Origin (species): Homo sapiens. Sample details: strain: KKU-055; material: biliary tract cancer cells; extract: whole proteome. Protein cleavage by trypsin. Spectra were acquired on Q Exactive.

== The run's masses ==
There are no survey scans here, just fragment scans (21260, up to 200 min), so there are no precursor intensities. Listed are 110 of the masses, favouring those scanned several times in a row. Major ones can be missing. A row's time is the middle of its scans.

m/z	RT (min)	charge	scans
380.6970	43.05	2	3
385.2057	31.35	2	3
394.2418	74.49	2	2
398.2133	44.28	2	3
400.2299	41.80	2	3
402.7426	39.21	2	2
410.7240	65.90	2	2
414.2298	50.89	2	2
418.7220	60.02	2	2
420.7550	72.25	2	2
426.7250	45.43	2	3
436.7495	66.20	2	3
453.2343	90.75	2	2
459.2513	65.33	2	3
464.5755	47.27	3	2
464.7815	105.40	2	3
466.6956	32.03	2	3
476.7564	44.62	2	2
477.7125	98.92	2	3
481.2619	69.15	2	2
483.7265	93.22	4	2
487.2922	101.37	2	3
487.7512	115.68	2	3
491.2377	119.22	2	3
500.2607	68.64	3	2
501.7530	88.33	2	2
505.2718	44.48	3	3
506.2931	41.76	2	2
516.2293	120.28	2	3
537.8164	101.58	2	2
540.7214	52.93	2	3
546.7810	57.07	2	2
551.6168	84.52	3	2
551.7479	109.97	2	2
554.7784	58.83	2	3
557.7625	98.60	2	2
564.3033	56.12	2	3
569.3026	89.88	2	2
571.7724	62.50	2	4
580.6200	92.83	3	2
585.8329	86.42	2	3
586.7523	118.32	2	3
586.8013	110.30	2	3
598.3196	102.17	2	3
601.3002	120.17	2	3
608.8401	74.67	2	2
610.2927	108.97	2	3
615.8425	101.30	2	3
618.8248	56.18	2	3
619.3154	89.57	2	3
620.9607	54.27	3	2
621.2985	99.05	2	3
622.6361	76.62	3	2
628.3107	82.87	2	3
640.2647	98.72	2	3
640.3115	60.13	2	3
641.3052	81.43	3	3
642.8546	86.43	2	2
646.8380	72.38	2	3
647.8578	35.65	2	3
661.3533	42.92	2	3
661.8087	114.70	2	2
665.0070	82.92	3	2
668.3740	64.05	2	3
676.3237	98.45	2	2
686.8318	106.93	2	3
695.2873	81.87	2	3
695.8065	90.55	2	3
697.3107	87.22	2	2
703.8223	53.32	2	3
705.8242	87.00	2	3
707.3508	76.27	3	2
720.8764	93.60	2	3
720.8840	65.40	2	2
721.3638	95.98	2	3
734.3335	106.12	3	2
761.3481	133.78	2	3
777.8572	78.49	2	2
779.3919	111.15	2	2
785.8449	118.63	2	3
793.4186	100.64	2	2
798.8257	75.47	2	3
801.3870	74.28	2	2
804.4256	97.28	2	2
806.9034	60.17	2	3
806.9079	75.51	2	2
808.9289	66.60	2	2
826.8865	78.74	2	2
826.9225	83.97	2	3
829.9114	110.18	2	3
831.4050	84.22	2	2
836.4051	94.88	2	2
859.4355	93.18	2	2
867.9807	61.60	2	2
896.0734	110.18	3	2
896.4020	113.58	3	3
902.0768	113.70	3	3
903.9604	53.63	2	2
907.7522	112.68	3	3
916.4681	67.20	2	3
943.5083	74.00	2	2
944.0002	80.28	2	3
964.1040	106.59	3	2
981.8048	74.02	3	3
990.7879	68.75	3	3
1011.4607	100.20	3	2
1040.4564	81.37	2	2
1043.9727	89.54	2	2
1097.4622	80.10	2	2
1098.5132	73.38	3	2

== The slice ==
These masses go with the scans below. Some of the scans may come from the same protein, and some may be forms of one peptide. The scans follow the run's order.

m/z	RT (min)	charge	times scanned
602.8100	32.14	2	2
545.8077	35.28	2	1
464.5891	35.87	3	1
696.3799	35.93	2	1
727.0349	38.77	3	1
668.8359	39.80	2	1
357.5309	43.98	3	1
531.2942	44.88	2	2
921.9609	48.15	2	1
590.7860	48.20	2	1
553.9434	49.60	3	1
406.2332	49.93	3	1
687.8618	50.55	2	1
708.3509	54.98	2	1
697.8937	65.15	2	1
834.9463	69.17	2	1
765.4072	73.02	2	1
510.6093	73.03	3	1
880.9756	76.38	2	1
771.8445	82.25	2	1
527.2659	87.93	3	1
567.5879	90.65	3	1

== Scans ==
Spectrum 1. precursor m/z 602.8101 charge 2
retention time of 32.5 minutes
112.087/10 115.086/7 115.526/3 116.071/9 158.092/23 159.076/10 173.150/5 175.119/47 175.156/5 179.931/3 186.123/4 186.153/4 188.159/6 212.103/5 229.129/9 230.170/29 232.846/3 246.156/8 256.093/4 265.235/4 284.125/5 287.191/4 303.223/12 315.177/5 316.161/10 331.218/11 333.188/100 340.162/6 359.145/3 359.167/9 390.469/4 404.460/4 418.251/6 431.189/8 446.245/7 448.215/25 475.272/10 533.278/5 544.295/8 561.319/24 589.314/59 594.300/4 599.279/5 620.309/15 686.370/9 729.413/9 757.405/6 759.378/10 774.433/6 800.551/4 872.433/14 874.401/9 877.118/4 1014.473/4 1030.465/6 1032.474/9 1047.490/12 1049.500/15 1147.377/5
Candidate sequences:
1. [+229.1629]-TSGNPAN[+0.9840]SAR | very high
Protein: CLIP-associating protein 2 (CLASP2, O75122)
Fragment matches:
175.119  y1
246.156  y2
333.188  y3
448.215  y4
874.401  y9
331.218  b1
418.251  b2
475.272  b3
589.314  b4
686.370  b5
757.405  b6
872.433  b7
158.092  y1-NH3
229.129  y2-NH3
315.177  y3-H2O
316.161  y3-NH3
431.189  y4-NH3
599.279  y6-NH3
303.223  a1
561.319  a4
729.413  a6
594.300  prec-NH3^2+
159.076  int SA
212.103  int NP
284.125  int PAN[+0.9840]
340.162  int GNPA
112.087  imm R-NH3
230.170  whole tag

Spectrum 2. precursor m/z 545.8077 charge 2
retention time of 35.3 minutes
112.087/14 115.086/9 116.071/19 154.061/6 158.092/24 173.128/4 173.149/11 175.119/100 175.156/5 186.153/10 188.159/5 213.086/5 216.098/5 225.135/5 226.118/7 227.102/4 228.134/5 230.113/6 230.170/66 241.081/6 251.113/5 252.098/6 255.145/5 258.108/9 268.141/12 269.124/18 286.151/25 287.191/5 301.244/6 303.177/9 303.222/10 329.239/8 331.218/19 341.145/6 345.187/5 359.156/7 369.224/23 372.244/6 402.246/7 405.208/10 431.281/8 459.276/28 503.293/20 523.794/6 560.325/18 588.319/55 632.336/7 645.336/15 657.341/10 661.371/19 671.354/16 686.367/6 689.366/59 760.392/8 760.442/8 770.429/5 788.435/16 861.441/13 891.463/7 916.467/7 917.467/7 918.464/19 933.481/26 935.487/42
Candidate sequences:
1. [+229.1629]-TQETVQR | very high
Protein: Geranylgeranyl pyrophosphate synthase (GGPS1, O95749)
Fragment matches:
175.119  y1
303.177  y2
402.246  y3
503.293  y4
632.336  y5
760.392  y6
331.218  b1
459.276  b2
588.319  b3
689.366  b4
788.435  b5
158.092  y1-NH3
286.151  y2-NH3
671.354  b4-H2O
770.429  b5-H2O
303.222  a1
431.281  a2
560.325  a3
661.371  a4
760.442  a5
228.134  int VQ
230.113  int QE-CO
258.108  int QE
341.145  int QET-H2O
359.156  int QET
112.087  imm R-NH3
230.170  whole tag

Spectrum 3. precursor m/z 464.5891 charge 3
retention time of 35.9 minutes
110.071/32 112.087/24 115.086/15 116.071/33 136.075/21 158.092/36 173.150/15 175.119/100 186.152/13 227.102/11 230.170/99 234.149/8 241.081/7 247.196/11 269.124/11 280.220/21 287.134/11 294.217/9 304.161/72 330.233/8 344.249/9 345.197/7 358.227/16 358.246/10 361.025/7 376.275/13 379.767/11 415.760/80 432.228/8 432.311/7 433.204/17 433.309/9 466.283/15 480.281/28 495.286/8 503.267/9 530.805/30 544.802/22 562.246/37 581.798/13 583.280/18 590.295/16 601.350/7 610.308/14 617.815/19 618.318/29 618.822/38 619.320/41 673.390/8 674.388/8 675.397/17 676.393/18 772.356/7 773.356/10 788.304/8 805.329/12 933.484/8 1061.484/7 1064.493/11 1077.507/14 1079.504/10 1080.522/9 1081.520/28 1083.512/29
Candidate sequences:
1. [+229.1629]-K[+229.1629]QDEEER | very high
Protein: RNA polymerase-associated protein CTR9 homolog (CTR9, Q6PD62)
Fragment matches:
175.119  y1
304.161  y2
433.204  y3
562.246  y4
805.329  y6
294.217  b1^2+
358.246  b2^2+
415.760  b3^2+
480.281  b4^2+
544.802  b5^2+
158.092  y1-NH3
287.134  y2-NH3
788.304  y6-NH3
112.087  imm R-NH3
230.170  whole tag

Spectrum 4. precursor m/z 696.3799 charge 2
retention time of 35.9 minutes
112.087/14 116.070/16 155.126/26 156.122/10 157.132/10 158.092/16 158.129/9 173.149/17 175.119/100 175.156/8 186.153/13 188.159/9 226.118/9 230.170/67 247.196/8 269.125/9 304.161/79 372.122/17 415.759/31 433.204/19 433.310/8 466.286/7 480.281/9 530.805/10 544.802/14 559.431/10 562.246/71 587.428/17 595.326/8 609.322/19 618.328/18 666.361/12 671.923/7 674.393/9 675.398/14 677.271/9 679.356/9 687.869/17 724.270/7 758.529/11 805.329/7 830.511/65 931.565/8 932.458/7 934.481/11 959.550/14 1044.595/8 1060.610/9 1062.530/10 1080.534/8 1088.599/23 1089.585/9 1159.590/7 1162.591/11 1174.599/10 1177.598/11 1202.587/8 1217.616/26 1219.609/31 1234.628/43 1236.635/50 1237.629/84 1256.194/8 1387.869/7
Same neutral mass as scan 3, at another charge and at about the same time. The peaks in common include that scan's b4^2+, b5^2+, y1, y2, y3, y4 and y6.
Candidate sequences:
1. [+229.1629]-K[+229.1629]QDEEER | very high
Protein: RNA polymerase-associated protein CTR9 homolog (CTR9, Q6PD62)
Fragment matches:
175.119  y1
304.161  y2
433.204  y3
562.246  y4
677.271  y5
805.329  y6
587.428  b1
830.511  b3
959.550  b4
480.281  b4^2+
1088.599  b5
544.802  b5^2+
609.322  b6^2+
158.092  y1-NH3
559.431  a1
931.565  a4
687.869  prec-NH3^2+
112.087  imm R-NH3
230.170  whole tag

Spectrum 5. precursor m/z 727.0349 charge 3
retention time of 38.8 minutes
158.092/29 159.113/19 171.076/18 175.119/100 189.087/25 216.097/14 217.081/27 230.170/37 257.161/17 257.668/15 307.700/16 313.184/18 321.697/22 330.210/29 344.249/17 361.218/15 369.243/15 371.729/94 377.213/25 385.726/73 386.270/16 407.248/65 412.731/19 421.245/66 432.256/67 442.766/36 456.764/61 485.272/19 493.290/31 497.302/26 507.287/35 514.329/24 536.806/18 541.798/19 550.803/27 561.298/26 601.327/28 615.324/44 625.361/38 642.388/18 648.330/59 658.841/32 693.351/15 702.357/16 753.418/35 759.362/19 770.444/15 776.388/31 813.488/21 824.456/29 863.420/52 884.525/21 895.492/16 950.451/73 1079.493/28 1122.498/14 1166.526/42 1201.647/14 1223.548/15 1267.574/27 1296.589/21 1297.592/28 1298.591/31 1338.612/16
Candidate sequences:
1. [+229.1629]-RQQQAATSESSQSEASVR | very high
Protein: E3 ubiquitin-protein ligase HUWE1 (HUWE1, Q7Z6Z7)
Fragment matches:
175.119  y1
361.218  y3
432.256  y4
561.298  y5
648.330  y6
776.388  y7
863.420  y8
950.451  y9
1079.493  y10
1166.526  y11
1267.574  y12
1338.612  y13
386.270  b1
514.329  b2
257.668  b2^2+
642.388  b3
321.697  b3^2+
770.444  b4
385.726  b4^2+
421.245  b5^2+
456.764  b6^2+
507.287  b7^2+
550.803  b8^2+
615.324  b9^2+
658.841  b10^2+
702.357  b11^2+
158.092  y1-NH3
257.161  y2-NH3
759.362  y7-NH3
497.302  b2-NH3
625.361  b3-NH3
313.184  b3-NH3^2+
753.418  b4-NH3
377.213  b4-NH3^2+
824.456  b5-NH3
412.731  b5-NH3^2+
895.492  b6-NH3
541.798  b8-H2O^2+
693.351  b11-H2O^2+
171.076  int TS-H2O
189.087  int TS
216.097  int SQ
217.081  int SE
230.170  whole tag

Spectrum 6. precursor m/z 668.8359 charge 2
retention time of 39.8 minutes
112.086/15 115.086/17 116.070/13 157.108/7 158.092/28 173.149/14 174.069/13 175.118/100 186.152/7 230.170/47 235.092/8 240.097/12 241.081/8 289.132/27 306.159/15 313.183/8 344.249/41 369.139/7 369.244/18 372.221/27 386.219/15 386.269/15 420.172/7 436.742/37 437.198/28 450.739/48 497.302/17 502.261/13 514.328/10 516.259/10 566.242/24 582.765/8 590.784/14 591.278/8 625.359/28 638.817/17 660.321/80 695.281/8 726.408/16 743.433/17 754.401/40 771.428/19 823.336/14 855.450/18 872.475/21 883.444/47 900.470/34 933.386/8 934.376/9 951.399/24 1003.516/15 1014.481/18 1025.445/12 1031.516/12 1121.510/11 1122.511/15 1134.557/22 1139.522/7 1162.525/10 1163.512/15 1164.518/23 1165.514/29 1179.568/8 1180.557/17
Candidate sequences:
1. [+229.1629]-RQQEEMMR | very high
Protein: Non-POU domain-containing octamer-binding protein (NONO, Q15233)
Fragment matches:
175.118  y1
306.159  y2
437.198  y3
566.242  y4
695.281  y5
823.336  y6
951.399  y7
386.269  b1
514.328  b2
771.428  b4
386.219  b4^2+
900.470  b5
450.739  b5^2+
1031.516  b6
516.259  b6^2+
157.108  y1-H2O
158.092  y1-NH3
289.132  y2-NH3
420.172  y3-NH3
933.386  y7-H2O
934.376  y7-NH3
497.302  b2-NH3
625.359  b3-NH3
754.401  b4-NH3
883.444  b5-NH3
1014.481  b6-NH3
743.433  a4
872.475  a5
1003.516  a6
660.321  prec-NH3^2+
112.086  imm R-NH3
230.170  whole tag

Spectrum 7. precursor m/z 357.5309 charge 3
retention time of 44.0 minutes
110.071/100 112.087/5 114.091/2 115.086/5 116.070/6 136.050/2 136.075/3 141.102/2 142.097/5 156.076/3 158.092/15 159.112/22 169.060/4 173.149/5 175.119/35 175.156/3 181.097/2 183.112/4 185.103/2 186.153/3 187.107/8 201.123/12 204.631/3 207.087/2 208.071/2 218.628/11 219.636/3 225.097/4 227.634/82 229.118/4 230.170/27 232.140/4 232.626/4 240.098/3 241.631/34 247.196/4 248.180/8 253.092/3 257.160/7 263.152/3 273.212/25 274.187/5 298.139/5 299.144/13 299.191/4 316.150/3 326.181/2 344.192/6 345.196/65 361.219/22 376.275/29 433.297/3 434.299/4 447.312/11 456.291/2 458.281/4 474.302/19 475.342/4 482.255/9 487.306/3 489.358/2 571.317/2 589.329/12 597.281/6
Candidate sequences:
1. [+229.1629]-N[+0.9840]HDLSVR | very high
Protein: Actin-histidine N-methyltransferase (SETD3, Q86TU7)
Fragment matches:
175.119  y1
274.187  y2
361.219  y3
474.302  y4
589.329  y5
345.196  b1
482.255  b2
241.631  b2^2+
597.281  b3
299.144  b3^2+
158.092  y1-NH3
257.160  y2-NH3
344.192  y3-NH3
456.291  y4-H2O
571.317  y5-H2O
232.626  b2-H2O^2+
159.112  int SV-CO
183.112  int LS-H2O
187.107  int SV
201.123  int LS
225.097  int HD-CO
229.118  int DL
253.092  int HD
298.139  int DLS-H2O
316.150  int DLS
110.071  imm H
112.087  imm R-NH3
230.170  whole tag

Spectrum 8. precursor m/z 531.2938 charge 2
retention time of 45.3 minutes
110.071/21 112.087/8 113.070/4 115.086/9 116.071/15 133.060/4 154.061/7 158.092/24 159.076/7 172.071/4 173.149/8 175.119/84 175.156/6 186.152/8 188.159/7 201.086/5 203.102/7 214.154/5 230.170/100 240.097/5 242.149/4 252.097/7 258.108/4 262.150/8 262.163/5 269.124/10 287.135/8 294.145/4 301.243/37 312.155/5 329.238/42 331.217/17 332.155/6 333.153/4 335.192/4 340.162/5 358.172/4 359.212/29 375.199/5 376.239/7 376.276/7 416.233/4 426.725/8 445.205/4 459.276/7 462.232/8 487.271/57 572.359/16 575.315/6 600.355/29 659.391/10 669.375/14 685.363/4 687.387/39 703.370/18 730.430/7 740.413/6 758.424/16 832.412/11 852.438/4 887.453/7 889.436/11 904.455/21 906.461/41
Candidate sequences:
1. [+229.1629]-EQLSAER | very high
Protein: Structural maintenance of chromosomes protein 3 (SMC3, Q9UQE7) (or a close relative)
Fragment matches:
175.119  y1
375.199  y3
462.232  y4
575.315  y5
703.370  y6
359.212  b1
487.271  b2
600.355  b3
687.387  b4
758.424  b5
158.092  y1-NH3
287.135  y2-NH3
358.172  y3-NH3
445.205  y4-NH3
685.363  y6-H2O
669.375  b4-H2O
740.413  b5-H2O
331.217  a1
459.276  a2
572.359  a3
659.391  a4
730.430  a5
159.076  int SA
201.086  int AE
214.154  int QL-CO
242.149  int QL
112.087  imm R-NH3
230.170  whole tag

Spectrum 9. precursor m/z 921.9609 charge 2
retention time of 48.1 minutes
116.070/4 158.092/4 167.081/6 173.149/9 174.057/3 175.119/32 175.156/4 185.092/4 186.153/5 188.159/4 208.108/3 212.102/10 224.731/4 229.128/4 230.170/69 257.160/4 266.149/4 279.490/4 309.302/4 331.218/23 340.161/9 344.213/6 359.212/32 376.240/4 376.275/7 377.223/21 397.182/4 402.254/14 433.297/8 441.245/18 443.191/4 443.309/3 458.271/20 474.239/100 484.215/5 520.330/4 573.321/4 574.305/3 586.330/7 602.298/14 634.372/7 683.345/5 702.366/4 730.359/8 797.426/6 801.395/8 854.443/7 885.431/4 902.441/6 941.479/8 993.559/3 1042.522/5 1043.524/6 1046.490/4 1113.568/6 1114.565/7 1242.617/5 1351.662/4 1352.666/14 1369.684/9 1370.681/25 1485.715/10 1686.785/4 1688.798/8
Candidate sequences:
1. [+229.1629]-EN[+0.9840]QQATSGPNQPSVR | very high
Protein: Y-box-binding protein 3 (YBX3, P16989)
Fragment matches:
175.119  y1
458.271  y4
586.330  y5
797.426  y7
854.443  y8
941.479  y9
1042.522  y10
1113.568  y11
1369.684  y13
359.212  b1
474.239  b2
602.298  b3
730.359  b4
801.395  b5
902.441  b6
1046.490  b8
158.092  y1-NH3
257.160  y2-NH3
441.245  y4-NH3
683.345  y6-NH3
1351.662  y13-H2O
1352.666  y13-NH3
331.218  a1
574.305  a3
702.366  a4
167.081  int PS-H2O
185.092  int PS
212.102  int PN
340.161  int PNQ
397.182  int GPNQ
443.191  int N[+0.9840]QQA
230.170  whole tag
1043.524  y10 isotope
1114.565  y11 isotope

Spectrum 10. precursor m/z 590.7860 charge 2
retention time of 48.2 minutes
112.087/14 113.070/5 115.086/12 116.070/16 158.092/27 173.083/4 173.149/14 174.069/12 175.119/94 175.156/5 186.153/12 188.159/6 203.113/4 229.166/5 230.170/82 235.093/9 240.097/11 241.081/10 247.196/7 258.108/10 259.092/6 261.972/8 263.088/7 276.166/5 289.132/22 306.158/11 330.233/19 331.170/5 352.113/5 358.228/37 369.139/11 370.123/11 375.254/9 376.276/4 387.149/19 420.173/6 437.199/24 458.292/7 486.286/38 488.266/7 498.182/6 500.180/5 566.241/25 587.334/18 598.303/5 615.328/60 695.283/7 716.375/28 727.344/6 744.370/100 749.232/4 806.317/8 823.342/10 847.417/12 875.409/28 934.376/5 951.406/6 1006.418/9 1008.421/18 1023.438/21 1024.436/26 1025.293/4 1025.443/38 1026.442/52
Relative to scan 6, the neutral mass is about 156.10 Da lighter. Shared peaks include that scan's y1, y2, y3, y4, y5 and y6. Shifted by that mass: that scan's b2 to 358.228 (b1 here), b4 to 615.328 (b3 here), b5 to 744.370 (b4 here), b6 to 875.409 (b5 here).
Candidate sequences:
1. [+229.1629]-QQEEMMR | very high
Protein: Non-POU domain-containing octamer-binding protein (NONO, Q15233)
Fragment matches:
175.119  y1
306.158  y2
437.199  y3
566.241  y4
695.283  y5
823.342  y6
358.228  b1
486.286  b2
615.328  b3
744.370  b4
875.409  b5
158.092  y1-NH3
289.132  y2-NH3
420.173  y3-NH3
806.317  y6-NH3
598.303  b3-NH3
727.344  b4-NH3
330.233  a1
458.292  a2
587.334  a3
716.375  a4
847.417  a5
235.093  int MM-CO
240.097  int QE-H2O
241.081  int EE-H2O
258.108  int QE
259.092  int EE
263.088  int MM
369.139  int QEE-H2O
387.149  int QEE
112.087  imm R-NH3
230.170  whole tag

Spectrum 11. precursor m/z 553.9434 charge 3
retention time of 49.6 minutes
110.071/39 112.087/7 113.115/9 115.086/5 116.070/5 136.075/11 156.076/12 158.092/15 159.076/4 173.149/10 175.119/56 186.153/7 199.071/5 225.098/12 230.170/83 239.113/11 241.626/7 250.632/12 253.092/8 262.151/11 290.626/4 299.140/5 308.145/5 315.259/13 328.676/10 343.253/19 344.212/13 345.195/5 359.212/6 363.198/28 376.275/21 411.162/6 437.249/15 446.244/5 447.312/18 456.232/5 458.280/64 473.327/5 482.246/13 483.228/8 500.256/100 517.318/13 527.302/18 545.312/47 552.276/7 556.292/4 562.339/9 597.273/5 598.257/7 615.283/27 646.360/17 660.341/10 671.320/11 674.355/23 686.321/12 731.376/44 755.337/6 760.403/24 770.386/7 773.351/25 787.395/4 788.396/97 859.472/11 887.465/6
Candidate sequences:
1. [+229.1629]-IDSEGGVSAN[+0.9840]HTSR | very high
Protein: Peroxisomal multifunctional enzyme type 2 (HSD17B4, P51659)
Fragment matches:
175.119  y1
262.151  y2
363.198  y3
500.256  y4
250.632  y4^2+
615.283  y5
308.145  y5^2+
686.321  y6
773.351  y7
343.253  b1
458.280  b2
545.312  b3
674.355  b4
731.376  b5
788.396  b6
887.465  b7
158.092  y1-NH3
482.246  y4-H2O
483.228  y4-NH3
241.626  y4-H2O^2+
597.273  y5-H2O
598.257  y5-NH3
299.140  y5-H2O^2+
755.337  y7-H2O
527.302  b3-H2O
770.386  b6-H2O
315.259  a1
517.318  a3
646.360  a4
760.403  a6
859.472  a7
159.076  int SA
225.098  int N[+0.9840]H-CO
239.113  int HT
253.092  int N[+0.9840]H
411.162  int SAN[+0.9840]H
110.071  imm H
112.087  imm R-NH3
230.170  whole tag

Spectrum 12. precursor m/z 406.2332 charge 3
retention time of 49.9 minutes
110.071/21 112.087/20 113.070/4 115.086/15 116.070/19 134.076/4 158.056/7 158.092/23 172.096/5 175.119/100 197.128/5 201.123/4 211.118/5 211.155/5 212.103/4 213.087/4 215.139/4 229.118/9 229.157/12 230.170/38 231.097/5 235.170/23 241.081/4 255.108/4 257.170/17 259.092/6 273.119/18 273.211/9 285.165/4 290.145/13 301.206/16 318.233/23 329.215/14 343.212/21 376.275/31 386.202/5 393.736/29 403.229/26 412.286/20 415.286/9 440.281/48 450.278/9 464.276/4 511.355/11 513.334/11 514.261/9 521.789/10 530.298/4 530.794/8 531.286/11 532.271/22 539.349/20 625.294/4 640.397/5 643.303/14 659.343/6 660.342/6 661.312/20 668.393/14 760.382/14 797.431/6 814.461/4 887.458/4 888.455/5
Candidate sequences:
1. [+229.1629]-ARVEELDR | very high
Protein: Structural maintenance of chromosomes protein 3 (SMC3, Q9UQE7)
Fragment matches:
175.119  y1
290.145  y2
403.229  y3
532.271  y4
661.312  y5
760.382  y6
301.206  b1
229.157  b2^2+
343.212  b4^2+
814.461  b5
464.276  b6^2+
521.789  b7^2+
158.092  y1-NH3
273.119  y2-NH3
386.202  y3-NH3
514.261  y4-H2O
643.303  y5-H2O
440.281  b2-NH3
539.349  b3-NH3
668.393  b4-NH3
797.431  b5-NH3
273.211  a1
201.123  int VE-CO
229.118  int VE
231.097  int EE-CO
241.081  int EE-H2O
259.092  int EE
112.087  imm R-NH3
230.170  whole tag

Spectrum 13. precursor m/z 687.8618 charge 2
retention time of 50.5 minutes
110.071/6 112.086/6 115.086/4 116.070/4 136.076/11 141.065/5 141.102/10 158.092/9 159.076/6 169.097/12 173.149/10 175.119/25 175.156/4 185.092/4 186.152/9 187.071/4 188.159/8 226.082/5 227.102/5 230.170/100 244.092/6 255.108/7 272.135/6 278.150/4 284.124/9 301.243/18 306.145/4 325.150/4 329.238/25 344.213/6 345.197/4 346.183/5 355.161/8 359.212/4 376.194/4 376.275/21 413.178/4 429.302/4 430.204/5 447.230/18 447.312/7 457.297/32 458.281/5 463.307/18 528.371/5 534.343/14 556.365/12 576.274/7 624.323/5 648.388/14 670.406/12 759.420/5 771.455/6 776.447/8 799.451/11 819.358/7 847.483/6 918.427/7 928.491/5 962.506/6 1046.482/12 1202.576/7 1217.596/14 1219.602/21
Candidate sequences:
1. [+229.1629]-VQVNEETGNR | very high
Protein: E3 ubiquitin-protein ligase HUWE1 (HUWE1, Q7Z6Z7)
Fragment matches:
175.119  y1
346.183  y3
447.230  y4
576.274  y5
819.358  y7
918.427  y8
1046.482  y9
329.238  b1
457.297  b2
556.365  b3
670.406  b4
799.451  b5
928.491  b6
158.092  y1-NH3
272.135  y2-NH3
430.204  y4-NH3
301.243  a1
429.302  a2
528.371  a3
771.455  a5
112.086  imm R-NH3
230.170  whole tag

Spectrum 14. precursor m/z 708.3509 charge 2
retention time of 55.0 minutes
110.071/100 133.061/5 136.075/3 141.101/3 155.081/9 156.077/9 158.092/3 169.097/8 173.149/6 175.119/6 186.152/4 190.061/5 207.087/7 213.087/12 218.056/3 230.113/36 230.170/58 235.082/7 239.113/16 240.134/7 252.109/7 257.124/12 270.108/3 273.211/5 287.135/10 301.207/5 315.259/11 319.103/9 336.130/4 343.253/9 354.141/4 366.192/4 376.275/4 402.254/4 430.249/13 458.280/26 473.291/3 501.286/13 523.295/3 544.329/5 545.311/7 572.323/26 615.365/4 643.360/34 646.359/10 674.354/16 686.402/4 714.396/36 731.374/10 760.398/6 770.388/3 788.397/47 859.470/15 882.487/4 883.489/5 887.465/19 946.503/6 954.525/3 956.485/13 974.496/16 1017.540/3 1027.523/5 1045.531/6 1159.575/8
Relative to scan 11, this peptide measures about 244.12 Da lighter. The peaks in common include that scan's b1, b2, b3, b4, b5, b6 and b7.
Candidate sequences:
1. [+229.1629]-IDSEGGVSANHT | very high
Protein: Peroxisomal multifunctional enzyme type 2 (HSD17B4, P51659)
Fragment matches:
257.124  y2
343.253  b1
458.280  b2
545.311  b3
674.354  b4
731.374  b5
788.397  b6
887.465  b7
974.496  b8
1045.531  b9
1159.575  b10
239.113  y2-H2O
354.141  y3-NH3
770.388  b6-H2O
956.485  b8-H2O
1027.523  b9-H2O
315.259  a1
646.359  a4
760.398  a6
859.470  a7
946.503  a8
1017.540  a9
252.109  int NH
110.071  imm H
230.170  whole tag

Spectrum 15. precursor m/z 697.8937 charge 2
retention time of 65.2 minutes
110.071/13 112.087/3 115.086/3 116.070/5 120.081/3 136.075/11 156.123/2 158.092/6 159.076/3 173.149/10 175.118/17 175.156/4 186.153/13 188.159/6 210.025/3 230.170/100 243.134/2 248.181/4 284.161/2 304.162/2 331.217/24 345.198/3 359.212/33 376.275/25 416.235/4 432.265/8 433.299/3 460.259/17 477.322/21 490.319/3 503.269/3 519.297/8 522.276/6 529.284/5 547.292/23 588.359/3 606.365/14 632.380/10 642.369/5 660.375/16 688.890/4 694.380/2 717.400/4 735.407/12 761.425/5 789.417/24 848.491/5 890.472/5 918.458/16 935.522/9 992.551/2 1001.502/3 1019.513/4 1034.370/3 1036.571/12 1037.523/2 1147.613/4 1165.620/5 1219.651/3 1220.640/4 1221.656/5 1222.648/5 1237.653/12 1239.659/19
Candidate sequences:
1. [+229.1629]-ETSLEETK[+229.1629] | very high
Protein: E3 ubiquitin-protein ligase HUWE1 (HUWE1, Q7Z6Z7)
Fragment matches:
376.275  y1
477.322  y2
606.365  y3
735.407  y4
848.491  y5
935.522  y6
1036.571  y7
359.212  b1
460.259  b2
547.292  b3
660.375  b4
789.417  b5
918.458  b6
1019.513  b7
588.359  y3-H2O
717.400  y4-H2O
416.235  y5-NH3^2+
529.284  b3-H2O
642.369  b4-H2O
1001.502  b7-H2O
331.217  a1
432.265  a2
519.297  a3
632.380  a4
761.425  a5
688.890  prec-H2O^2+
243.134  int LE
230.170  whole tag

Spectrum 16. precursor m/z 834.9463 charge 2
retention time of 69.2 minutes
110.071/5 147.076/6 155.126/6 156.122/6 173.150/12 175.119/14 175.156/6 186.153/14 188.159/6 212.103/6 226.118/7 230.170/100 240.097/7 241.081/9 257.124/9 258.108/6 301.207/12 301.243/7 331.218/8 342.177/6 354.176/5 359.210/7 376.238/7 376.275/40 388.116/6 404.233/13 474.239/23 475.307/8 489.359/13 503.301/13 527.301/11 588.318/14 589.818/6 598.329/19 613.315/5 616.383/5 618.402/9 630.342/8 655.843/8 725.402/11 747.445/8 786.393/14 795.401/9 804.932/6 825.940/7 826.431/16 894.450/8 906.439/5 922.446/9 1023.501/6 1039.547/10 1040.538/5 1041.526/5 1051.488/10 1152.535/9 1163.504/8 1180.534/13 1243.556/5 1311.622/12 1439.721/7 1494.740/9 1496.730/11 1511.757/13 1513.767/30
Candidate sequences:
1. [+229.1629]-EDRYEEEIK[+229.1629] | very high
Protein: Tropomyosin alpha-1 chain (TPM1, P09493)
Fragment matches:
376.275  y1
489.359  y2
618.402  y3
747.445  y4
1039.547  y6
598.329  y7^2+
655.843  y8^2+
359.210  b1
474.239  b2
630.342  b3
922.446  b5
1051.488  b6
1180.534  b7
589.818  y7-NH3^2+
613.315  b3-NH3
1163.504  b7-NH3
331.218  a1
894.450  a5
1152.535  a7
825.940  prec-H2O^2+
826.431  prec-NH3^2+
230.170  whole tag

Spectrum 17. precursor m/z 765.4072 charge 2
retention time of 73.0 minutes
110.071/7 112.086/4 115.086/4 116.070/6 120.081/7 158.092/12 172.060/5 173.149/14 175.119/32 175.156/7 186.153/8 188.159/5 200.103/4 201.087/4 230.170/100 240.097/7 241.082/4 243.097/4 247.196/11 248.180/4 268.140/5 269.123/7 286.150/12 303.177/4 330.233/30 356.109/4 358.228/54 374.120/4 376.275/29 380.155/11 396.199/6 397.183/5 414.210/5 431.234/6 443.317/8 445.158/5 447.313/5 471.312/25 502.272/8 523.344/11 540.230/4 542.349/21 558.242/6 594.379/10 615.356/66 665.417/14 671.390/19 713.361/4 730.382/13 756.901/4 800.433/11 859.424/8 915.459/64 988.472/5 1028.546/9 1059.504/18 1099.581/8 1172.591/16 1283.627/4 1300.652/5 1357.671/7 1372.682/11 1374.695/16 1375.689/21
Candidate sequences:
1. [+229.1629]-QLAEEDLAQQR | very high
Protein: Plectin (PLEC, Q15149)
Fragment matches:
175.119  y1
303.177  y2
431.234  y3
502.272  y4
615.356  y5
730.382  y6
859.424  y7
988.472  y8
1059.504  y9
1172.591  y10
358.228  b1
471.312  b2
542.349  b3
671.390  b4
800.433  b5
915.459  b6
1028.546  b7
1099.581  b8
158.092  y1-NH3
286.150  y2-NH3
414.210  y3-NH3
713.361  y6-NH3
330.233  a1
443.317  a2
756.901  prec-NH3^2+
200.103  int AQ
201.087  int AE
356.109  int EED-H2O
374.120  int EED
445.158  int AEED
112.086  imm R-NH3
230.170  whole tag

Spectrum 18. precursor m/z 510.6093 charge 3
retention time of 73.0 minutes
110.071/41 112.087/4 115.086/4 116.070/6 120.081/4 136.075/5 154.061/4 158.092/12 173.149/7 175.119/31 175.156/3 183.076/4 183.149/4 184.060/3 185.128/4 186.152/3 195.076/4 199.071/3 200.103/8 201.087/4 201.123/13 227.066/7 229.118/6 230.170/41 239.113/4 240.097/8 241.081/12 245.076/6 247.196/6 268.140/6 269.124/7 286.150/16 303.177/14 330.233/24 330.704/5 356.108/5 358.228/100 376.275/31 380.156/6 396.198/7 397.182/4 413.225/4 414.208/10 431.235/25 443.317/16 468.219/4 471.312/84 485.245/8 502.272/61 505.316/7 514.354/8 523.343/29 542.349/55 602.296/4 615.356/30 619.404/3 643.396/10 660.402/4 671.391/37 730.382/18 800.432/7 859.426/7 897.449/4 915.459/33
The same neutral mass as scan 17, in a different charge state and at about the same time. The peaks in common include scan 17's b6, y1, y2, y3, y4, y5, y6 and y7.
Candidate sequences:
1. [+229.1629]-QLAEEDLAQQR | very high
Protein: Plectin (PLEC, Q15149)
Fragment matches:
175.119  y1
303.177  y2
431.235  y3
502.272  y4
615.356  y5
730.382  y6
859.426  y7
358.228  b1
471.312  b2
542.349  b3
671.391  b4
800.432  b5
915.459  b6
158.092  y1-NH3
286.150  y2-NH3
413.225  y3-H2O
414.208  y3-NH3
485.245  y4-NH3
897.449  b6-H2O
330.233  a1
443.317  a2
514.354  a3
643.396  a4
183.076  int AE-H2O
185.128  int LA
200.103  int AQ
201.087  int AE
201.123  int DL-CO
227.066  int ED-H2O
229.118  int DL
245.076  int ED
112.087  imm R-NH3
230.170  whole tag

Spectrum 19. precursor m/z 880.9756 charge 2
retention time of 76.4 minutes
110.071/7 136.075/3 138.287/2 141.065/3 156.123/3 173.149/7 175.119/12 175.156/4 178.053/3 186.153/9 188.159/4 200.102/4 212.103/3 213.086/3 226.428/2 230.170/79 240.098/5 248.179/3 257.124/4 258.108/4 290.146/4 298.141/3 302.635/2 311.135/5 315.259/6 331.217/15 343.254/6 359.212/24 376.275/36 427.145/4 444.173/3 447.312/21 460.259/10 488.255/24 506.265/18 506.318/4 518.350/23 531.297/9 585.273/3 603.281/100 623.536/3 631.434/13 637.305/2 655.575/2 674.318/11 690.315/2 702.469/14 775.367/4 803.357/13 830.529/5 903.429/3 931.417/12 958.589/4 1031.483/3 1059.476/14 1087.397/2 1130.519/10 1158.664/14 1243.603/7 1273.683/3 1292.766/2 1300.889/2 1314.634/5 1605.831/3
Candidate sequences:
1. [+229.1629]-EEN[+0.9840]AEQQALAAK[+229.1629] | very high
Protein: Structural maintenance of chromosomes protein 3 (SMC3, Q9UQE7)
Fragment matches:
376.275  y1
447.312  y2
518.350  y3
631.434  y4
702.469  y5
830.529  y6
958.589  y7
1158.664  y9
1273.683  y10
359.212  b1
488.255  b2
603.281  b3
674.318  b4
803.357  b5
931.417  b6
1059.476  b7
1130.519  b8
1243.603  b9
1314.634  b10
585.273  b3-H2O
331.217  a1
460.259  a2
775.367  a5
903.429  a6
1031.483  a7
200.102  int QA
240.098  int EQ-H2O
257.124  int QQ
258.108  int EQ
444.173  int N[+0.9840]AEQ
230.170  whole tag

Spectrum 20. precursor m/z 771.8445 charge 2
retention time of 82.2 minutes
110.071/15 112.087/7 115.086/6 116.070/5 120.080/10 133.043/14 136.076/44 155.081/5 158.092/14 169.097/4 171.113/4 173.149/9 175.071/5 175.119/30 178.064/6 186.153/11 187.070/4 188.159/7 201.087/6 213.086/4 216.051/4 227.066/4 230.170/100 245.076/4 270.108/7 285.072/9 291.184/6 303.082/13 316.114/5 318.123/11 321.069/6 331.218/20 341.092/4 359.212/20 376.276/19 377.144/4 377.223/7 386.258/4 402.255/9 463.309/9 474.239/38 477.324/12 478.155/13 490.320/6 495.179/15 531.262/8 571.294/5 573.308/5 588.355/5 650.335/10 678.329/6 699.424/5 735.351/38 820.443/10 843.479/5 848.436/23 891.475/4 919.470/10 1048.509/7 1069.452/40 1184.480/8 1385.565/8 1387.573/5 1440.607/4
Candidate sequences:
1. [+229.1629]-EN[+0.9840]GFGLAEC[+57.0215]C[+57.0215]R | very high
Protein: E3 ubiquitin-protein ligase HUWE1 (HUWE1, Q7Z6Z7)
Fragment matches:
175.119  y1
495.179  y3
1069.452  y9
1184.480  y10
359.212  b1
474.239  b2
531.262  b3
678.329  b4
735.351  b5
848.436  b6
919.470  b7
1048.509  b8
158.092  y1-NH3
318.123  y2-NH3
478.155  y3-NH3
331.218  a1
650.335  a4
820.443  a6
891.475  a7
171.113  int GL
201.087  int AE
321.069  int C[+57.0215]C[+57.0215]
377.144  int N[+0.9840]GFG
112.087  imm R-NH3
120.080  imm F
133.043  imm C(cam)
230.170  whole tag

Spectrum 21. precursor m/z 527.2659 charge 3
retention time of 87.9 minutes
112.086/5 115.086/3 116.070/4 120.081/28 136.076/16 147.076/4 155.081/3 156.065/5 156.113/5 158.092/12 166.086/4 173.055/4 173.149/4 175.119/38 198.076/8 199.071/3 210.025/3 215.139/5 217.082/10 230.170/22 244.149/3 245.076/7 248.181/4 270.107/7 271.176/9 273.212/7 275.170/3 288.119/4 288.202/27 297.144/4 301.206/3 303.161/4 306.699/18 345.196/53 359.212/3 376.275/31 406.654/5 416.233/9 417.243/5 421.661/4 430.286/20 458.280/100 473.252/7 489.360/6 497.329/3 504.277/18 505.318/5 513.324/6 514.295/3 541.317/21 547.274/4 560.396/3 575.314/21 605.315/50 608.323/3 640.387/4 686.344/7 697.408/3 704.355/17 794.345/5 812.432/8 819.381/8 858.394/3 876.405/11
Candidate sequences:
1. [+229.1629]-DLM[+15.9949]VGDEASELR | very high
Protein: Actin-related protein 2 (ACTR2, P61160)
Fragment matches:
175.119  y1
288.202  y2
417.243  y3
504.277  y4
575.314  y5
704.355  y6
819.381  y7
876.405  y8
345.196  b1
458.280  b2
605.315  b3
158.092  y1-NH3
271.176  y2-NH3
686.344  y6-H2O
858.394  y8-H2O
541.317  b3-CH4SO
640.387  b4-CH4SO
697.408  b5-CH4SO
812.432  b6-CH4SO
430.286  a2
173.055  int GD
199.071  int SE-H2O
217.082  int SE
245.076  int DE
270.107  int EAS-H2O
288.119  int EAS
112.086  imm R-NH3
230.170  whole tag

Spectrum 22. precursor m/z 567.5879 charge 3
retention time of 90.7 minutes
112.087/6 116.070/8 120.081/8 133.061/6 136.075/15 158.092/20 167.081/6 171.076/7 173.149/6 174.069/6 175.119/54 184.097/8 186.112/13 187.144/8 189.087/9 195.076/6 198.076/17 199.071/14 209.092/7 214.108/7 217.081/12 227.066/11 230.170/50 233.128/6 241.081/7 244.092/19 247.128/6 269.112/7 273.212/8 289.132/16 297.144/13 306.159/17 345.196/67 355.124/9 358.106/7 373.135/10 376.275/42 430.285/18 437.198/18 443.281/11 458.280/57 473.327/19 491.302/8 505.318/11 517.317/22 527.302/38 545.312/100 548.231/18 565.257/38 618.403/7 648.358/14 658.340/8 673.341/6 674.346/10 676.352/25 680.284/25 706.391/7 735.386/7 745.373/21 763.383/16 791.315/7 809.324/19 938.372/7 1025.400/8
Candidate sequences:
1. [+229.1629]-DLSMSEEDQMMR | very high
Protein: E3 ubiquitin-protein ligase HUWE1 (HUWE1, Q7Z6Z7)
Fragment matches:
175.119  y1
306.159  y2
437.198  y3
565.257  y4
680.284  y5
809.324  y6
938.372  y7
1025.400  y8
345.196  b1
458.280  b2
545.312  b3
676.352  b4
763.383  b5
158.092  y1-NH3
289.132  y2-NH3
548.231  y4-NH3
791.315  y6-H2O
527.302  b3-H2O
658.340  b4-H2O
745.373  b5-H2O
430.285  a2
517.317  a3
648.358  a4
735.386  a5
189.087  int SE-CO
199.071  int SE-H2O
217.081  int SE
244.092  int DQ
355.124  int EDQ-H2O
373.135  int EDQ
112.087  imm R-NH3
230.170  whole tag

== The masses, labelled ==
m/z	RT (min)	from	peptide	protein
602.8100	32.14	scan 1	[+229.1629]-TSGNPAN[+0.9840]SAR	CLASP2
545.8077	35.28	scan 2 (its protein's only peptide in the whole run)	[+229.1629]-TQETVQR	GGPS1 (rests on one peptide)
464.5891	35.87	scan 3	[+229.1629]-K[+229.1629]QDEEER	CTR9
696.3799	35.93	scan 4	[+229.1629]-K[+229.1629]QDEEER	CTR9
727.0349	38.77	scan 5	[+229.1629]-RQQQAATSESSQSEASVR	HUWE1
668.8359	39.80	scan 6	[+229.1629]-RQQEEMMR	NONO
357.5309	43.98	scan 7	[+229.1629]-N[+0.9840]HDLSVR	SETD3
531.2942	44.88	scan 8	[+229.1629]-EQLSAER	SMC3 (or a close relative)
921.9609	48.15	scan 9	[+229.1629]-EN[+0.9840]QQATSGPNQPSVR	YBX3
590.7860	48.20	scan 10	[+229.1629]-QQEEMMR	NONO
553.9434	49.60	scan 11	[+229.1629]-IDSEGGVSAN[+0.9840]HTSR	HSD17B4
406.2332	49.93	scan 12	[+229.1629]-ARVEELDR	SMC3
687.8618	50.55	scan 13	[+229.1629]-VQVNEETGNR	HUWE1
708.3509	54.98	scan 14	[+229.1629]-IDSEGGVSANHT	HSD17B4
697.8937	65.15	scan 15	[+229.1629]-ETSLEETK[+229.1629]	HUWE1
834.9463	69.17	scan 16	[+229.1629]-EDRYEEEIK[+229.1629]	TPM1
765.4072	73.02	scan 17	[+229.1629]-QLAEEDLAQQR	PLEC
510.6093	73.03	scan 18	[+229.1629]-QLAEEDLAQQR	PLEC
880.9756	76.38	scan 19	[+229.1629]-EEN[+0.9840]AEQQALAAK[+229.1629]	SMC3
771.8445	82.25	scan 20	[+229.1629]-EN[+0.9840]GFGLAEC[+57.0215]C[+57.0215]R	HUWE1
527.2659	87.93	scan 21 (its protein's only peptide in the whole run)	[+229.1629]-DLM[+15.9949]VGDEASELR	ACTR2 (rests on one peptide)
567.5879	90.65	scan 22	[+229.1629]-DLSMSEEDQMMR	HUWE1

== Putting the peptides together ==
- Scans 5, 13, 15, 20 and 22: 5 peptides of E3 ubiquitin-protein ligase HUWE1 (HUWE1, Q7Z6Z7). These scans cover residues 174-184, 1366-1377, 1666-1675, 1734-1741 and 3787-3804 of its 4374 residues.
- Scans 6 and 10: 2 peptides of Non-POU domain-containing octamer-binding protein (NONO, Q15233). These scans cover residues 357-364 of its 471 residues.
- Scans 8, 12 and 19: 3 peptides of Structural maintenance of chromosomes protein 3 (SMC3, Q9UQE7). These scans cover residues 289-295, 446-453 and 475-486 of its 1217 residues. 1 of the peptides could also come from a close relative.
- Scans 11 and 14: 2 peptides of Peroxisomal multifunctional enzyme type 2 (HSD17B4, P51659). These scans cover residues 302-315 of its 736 residues.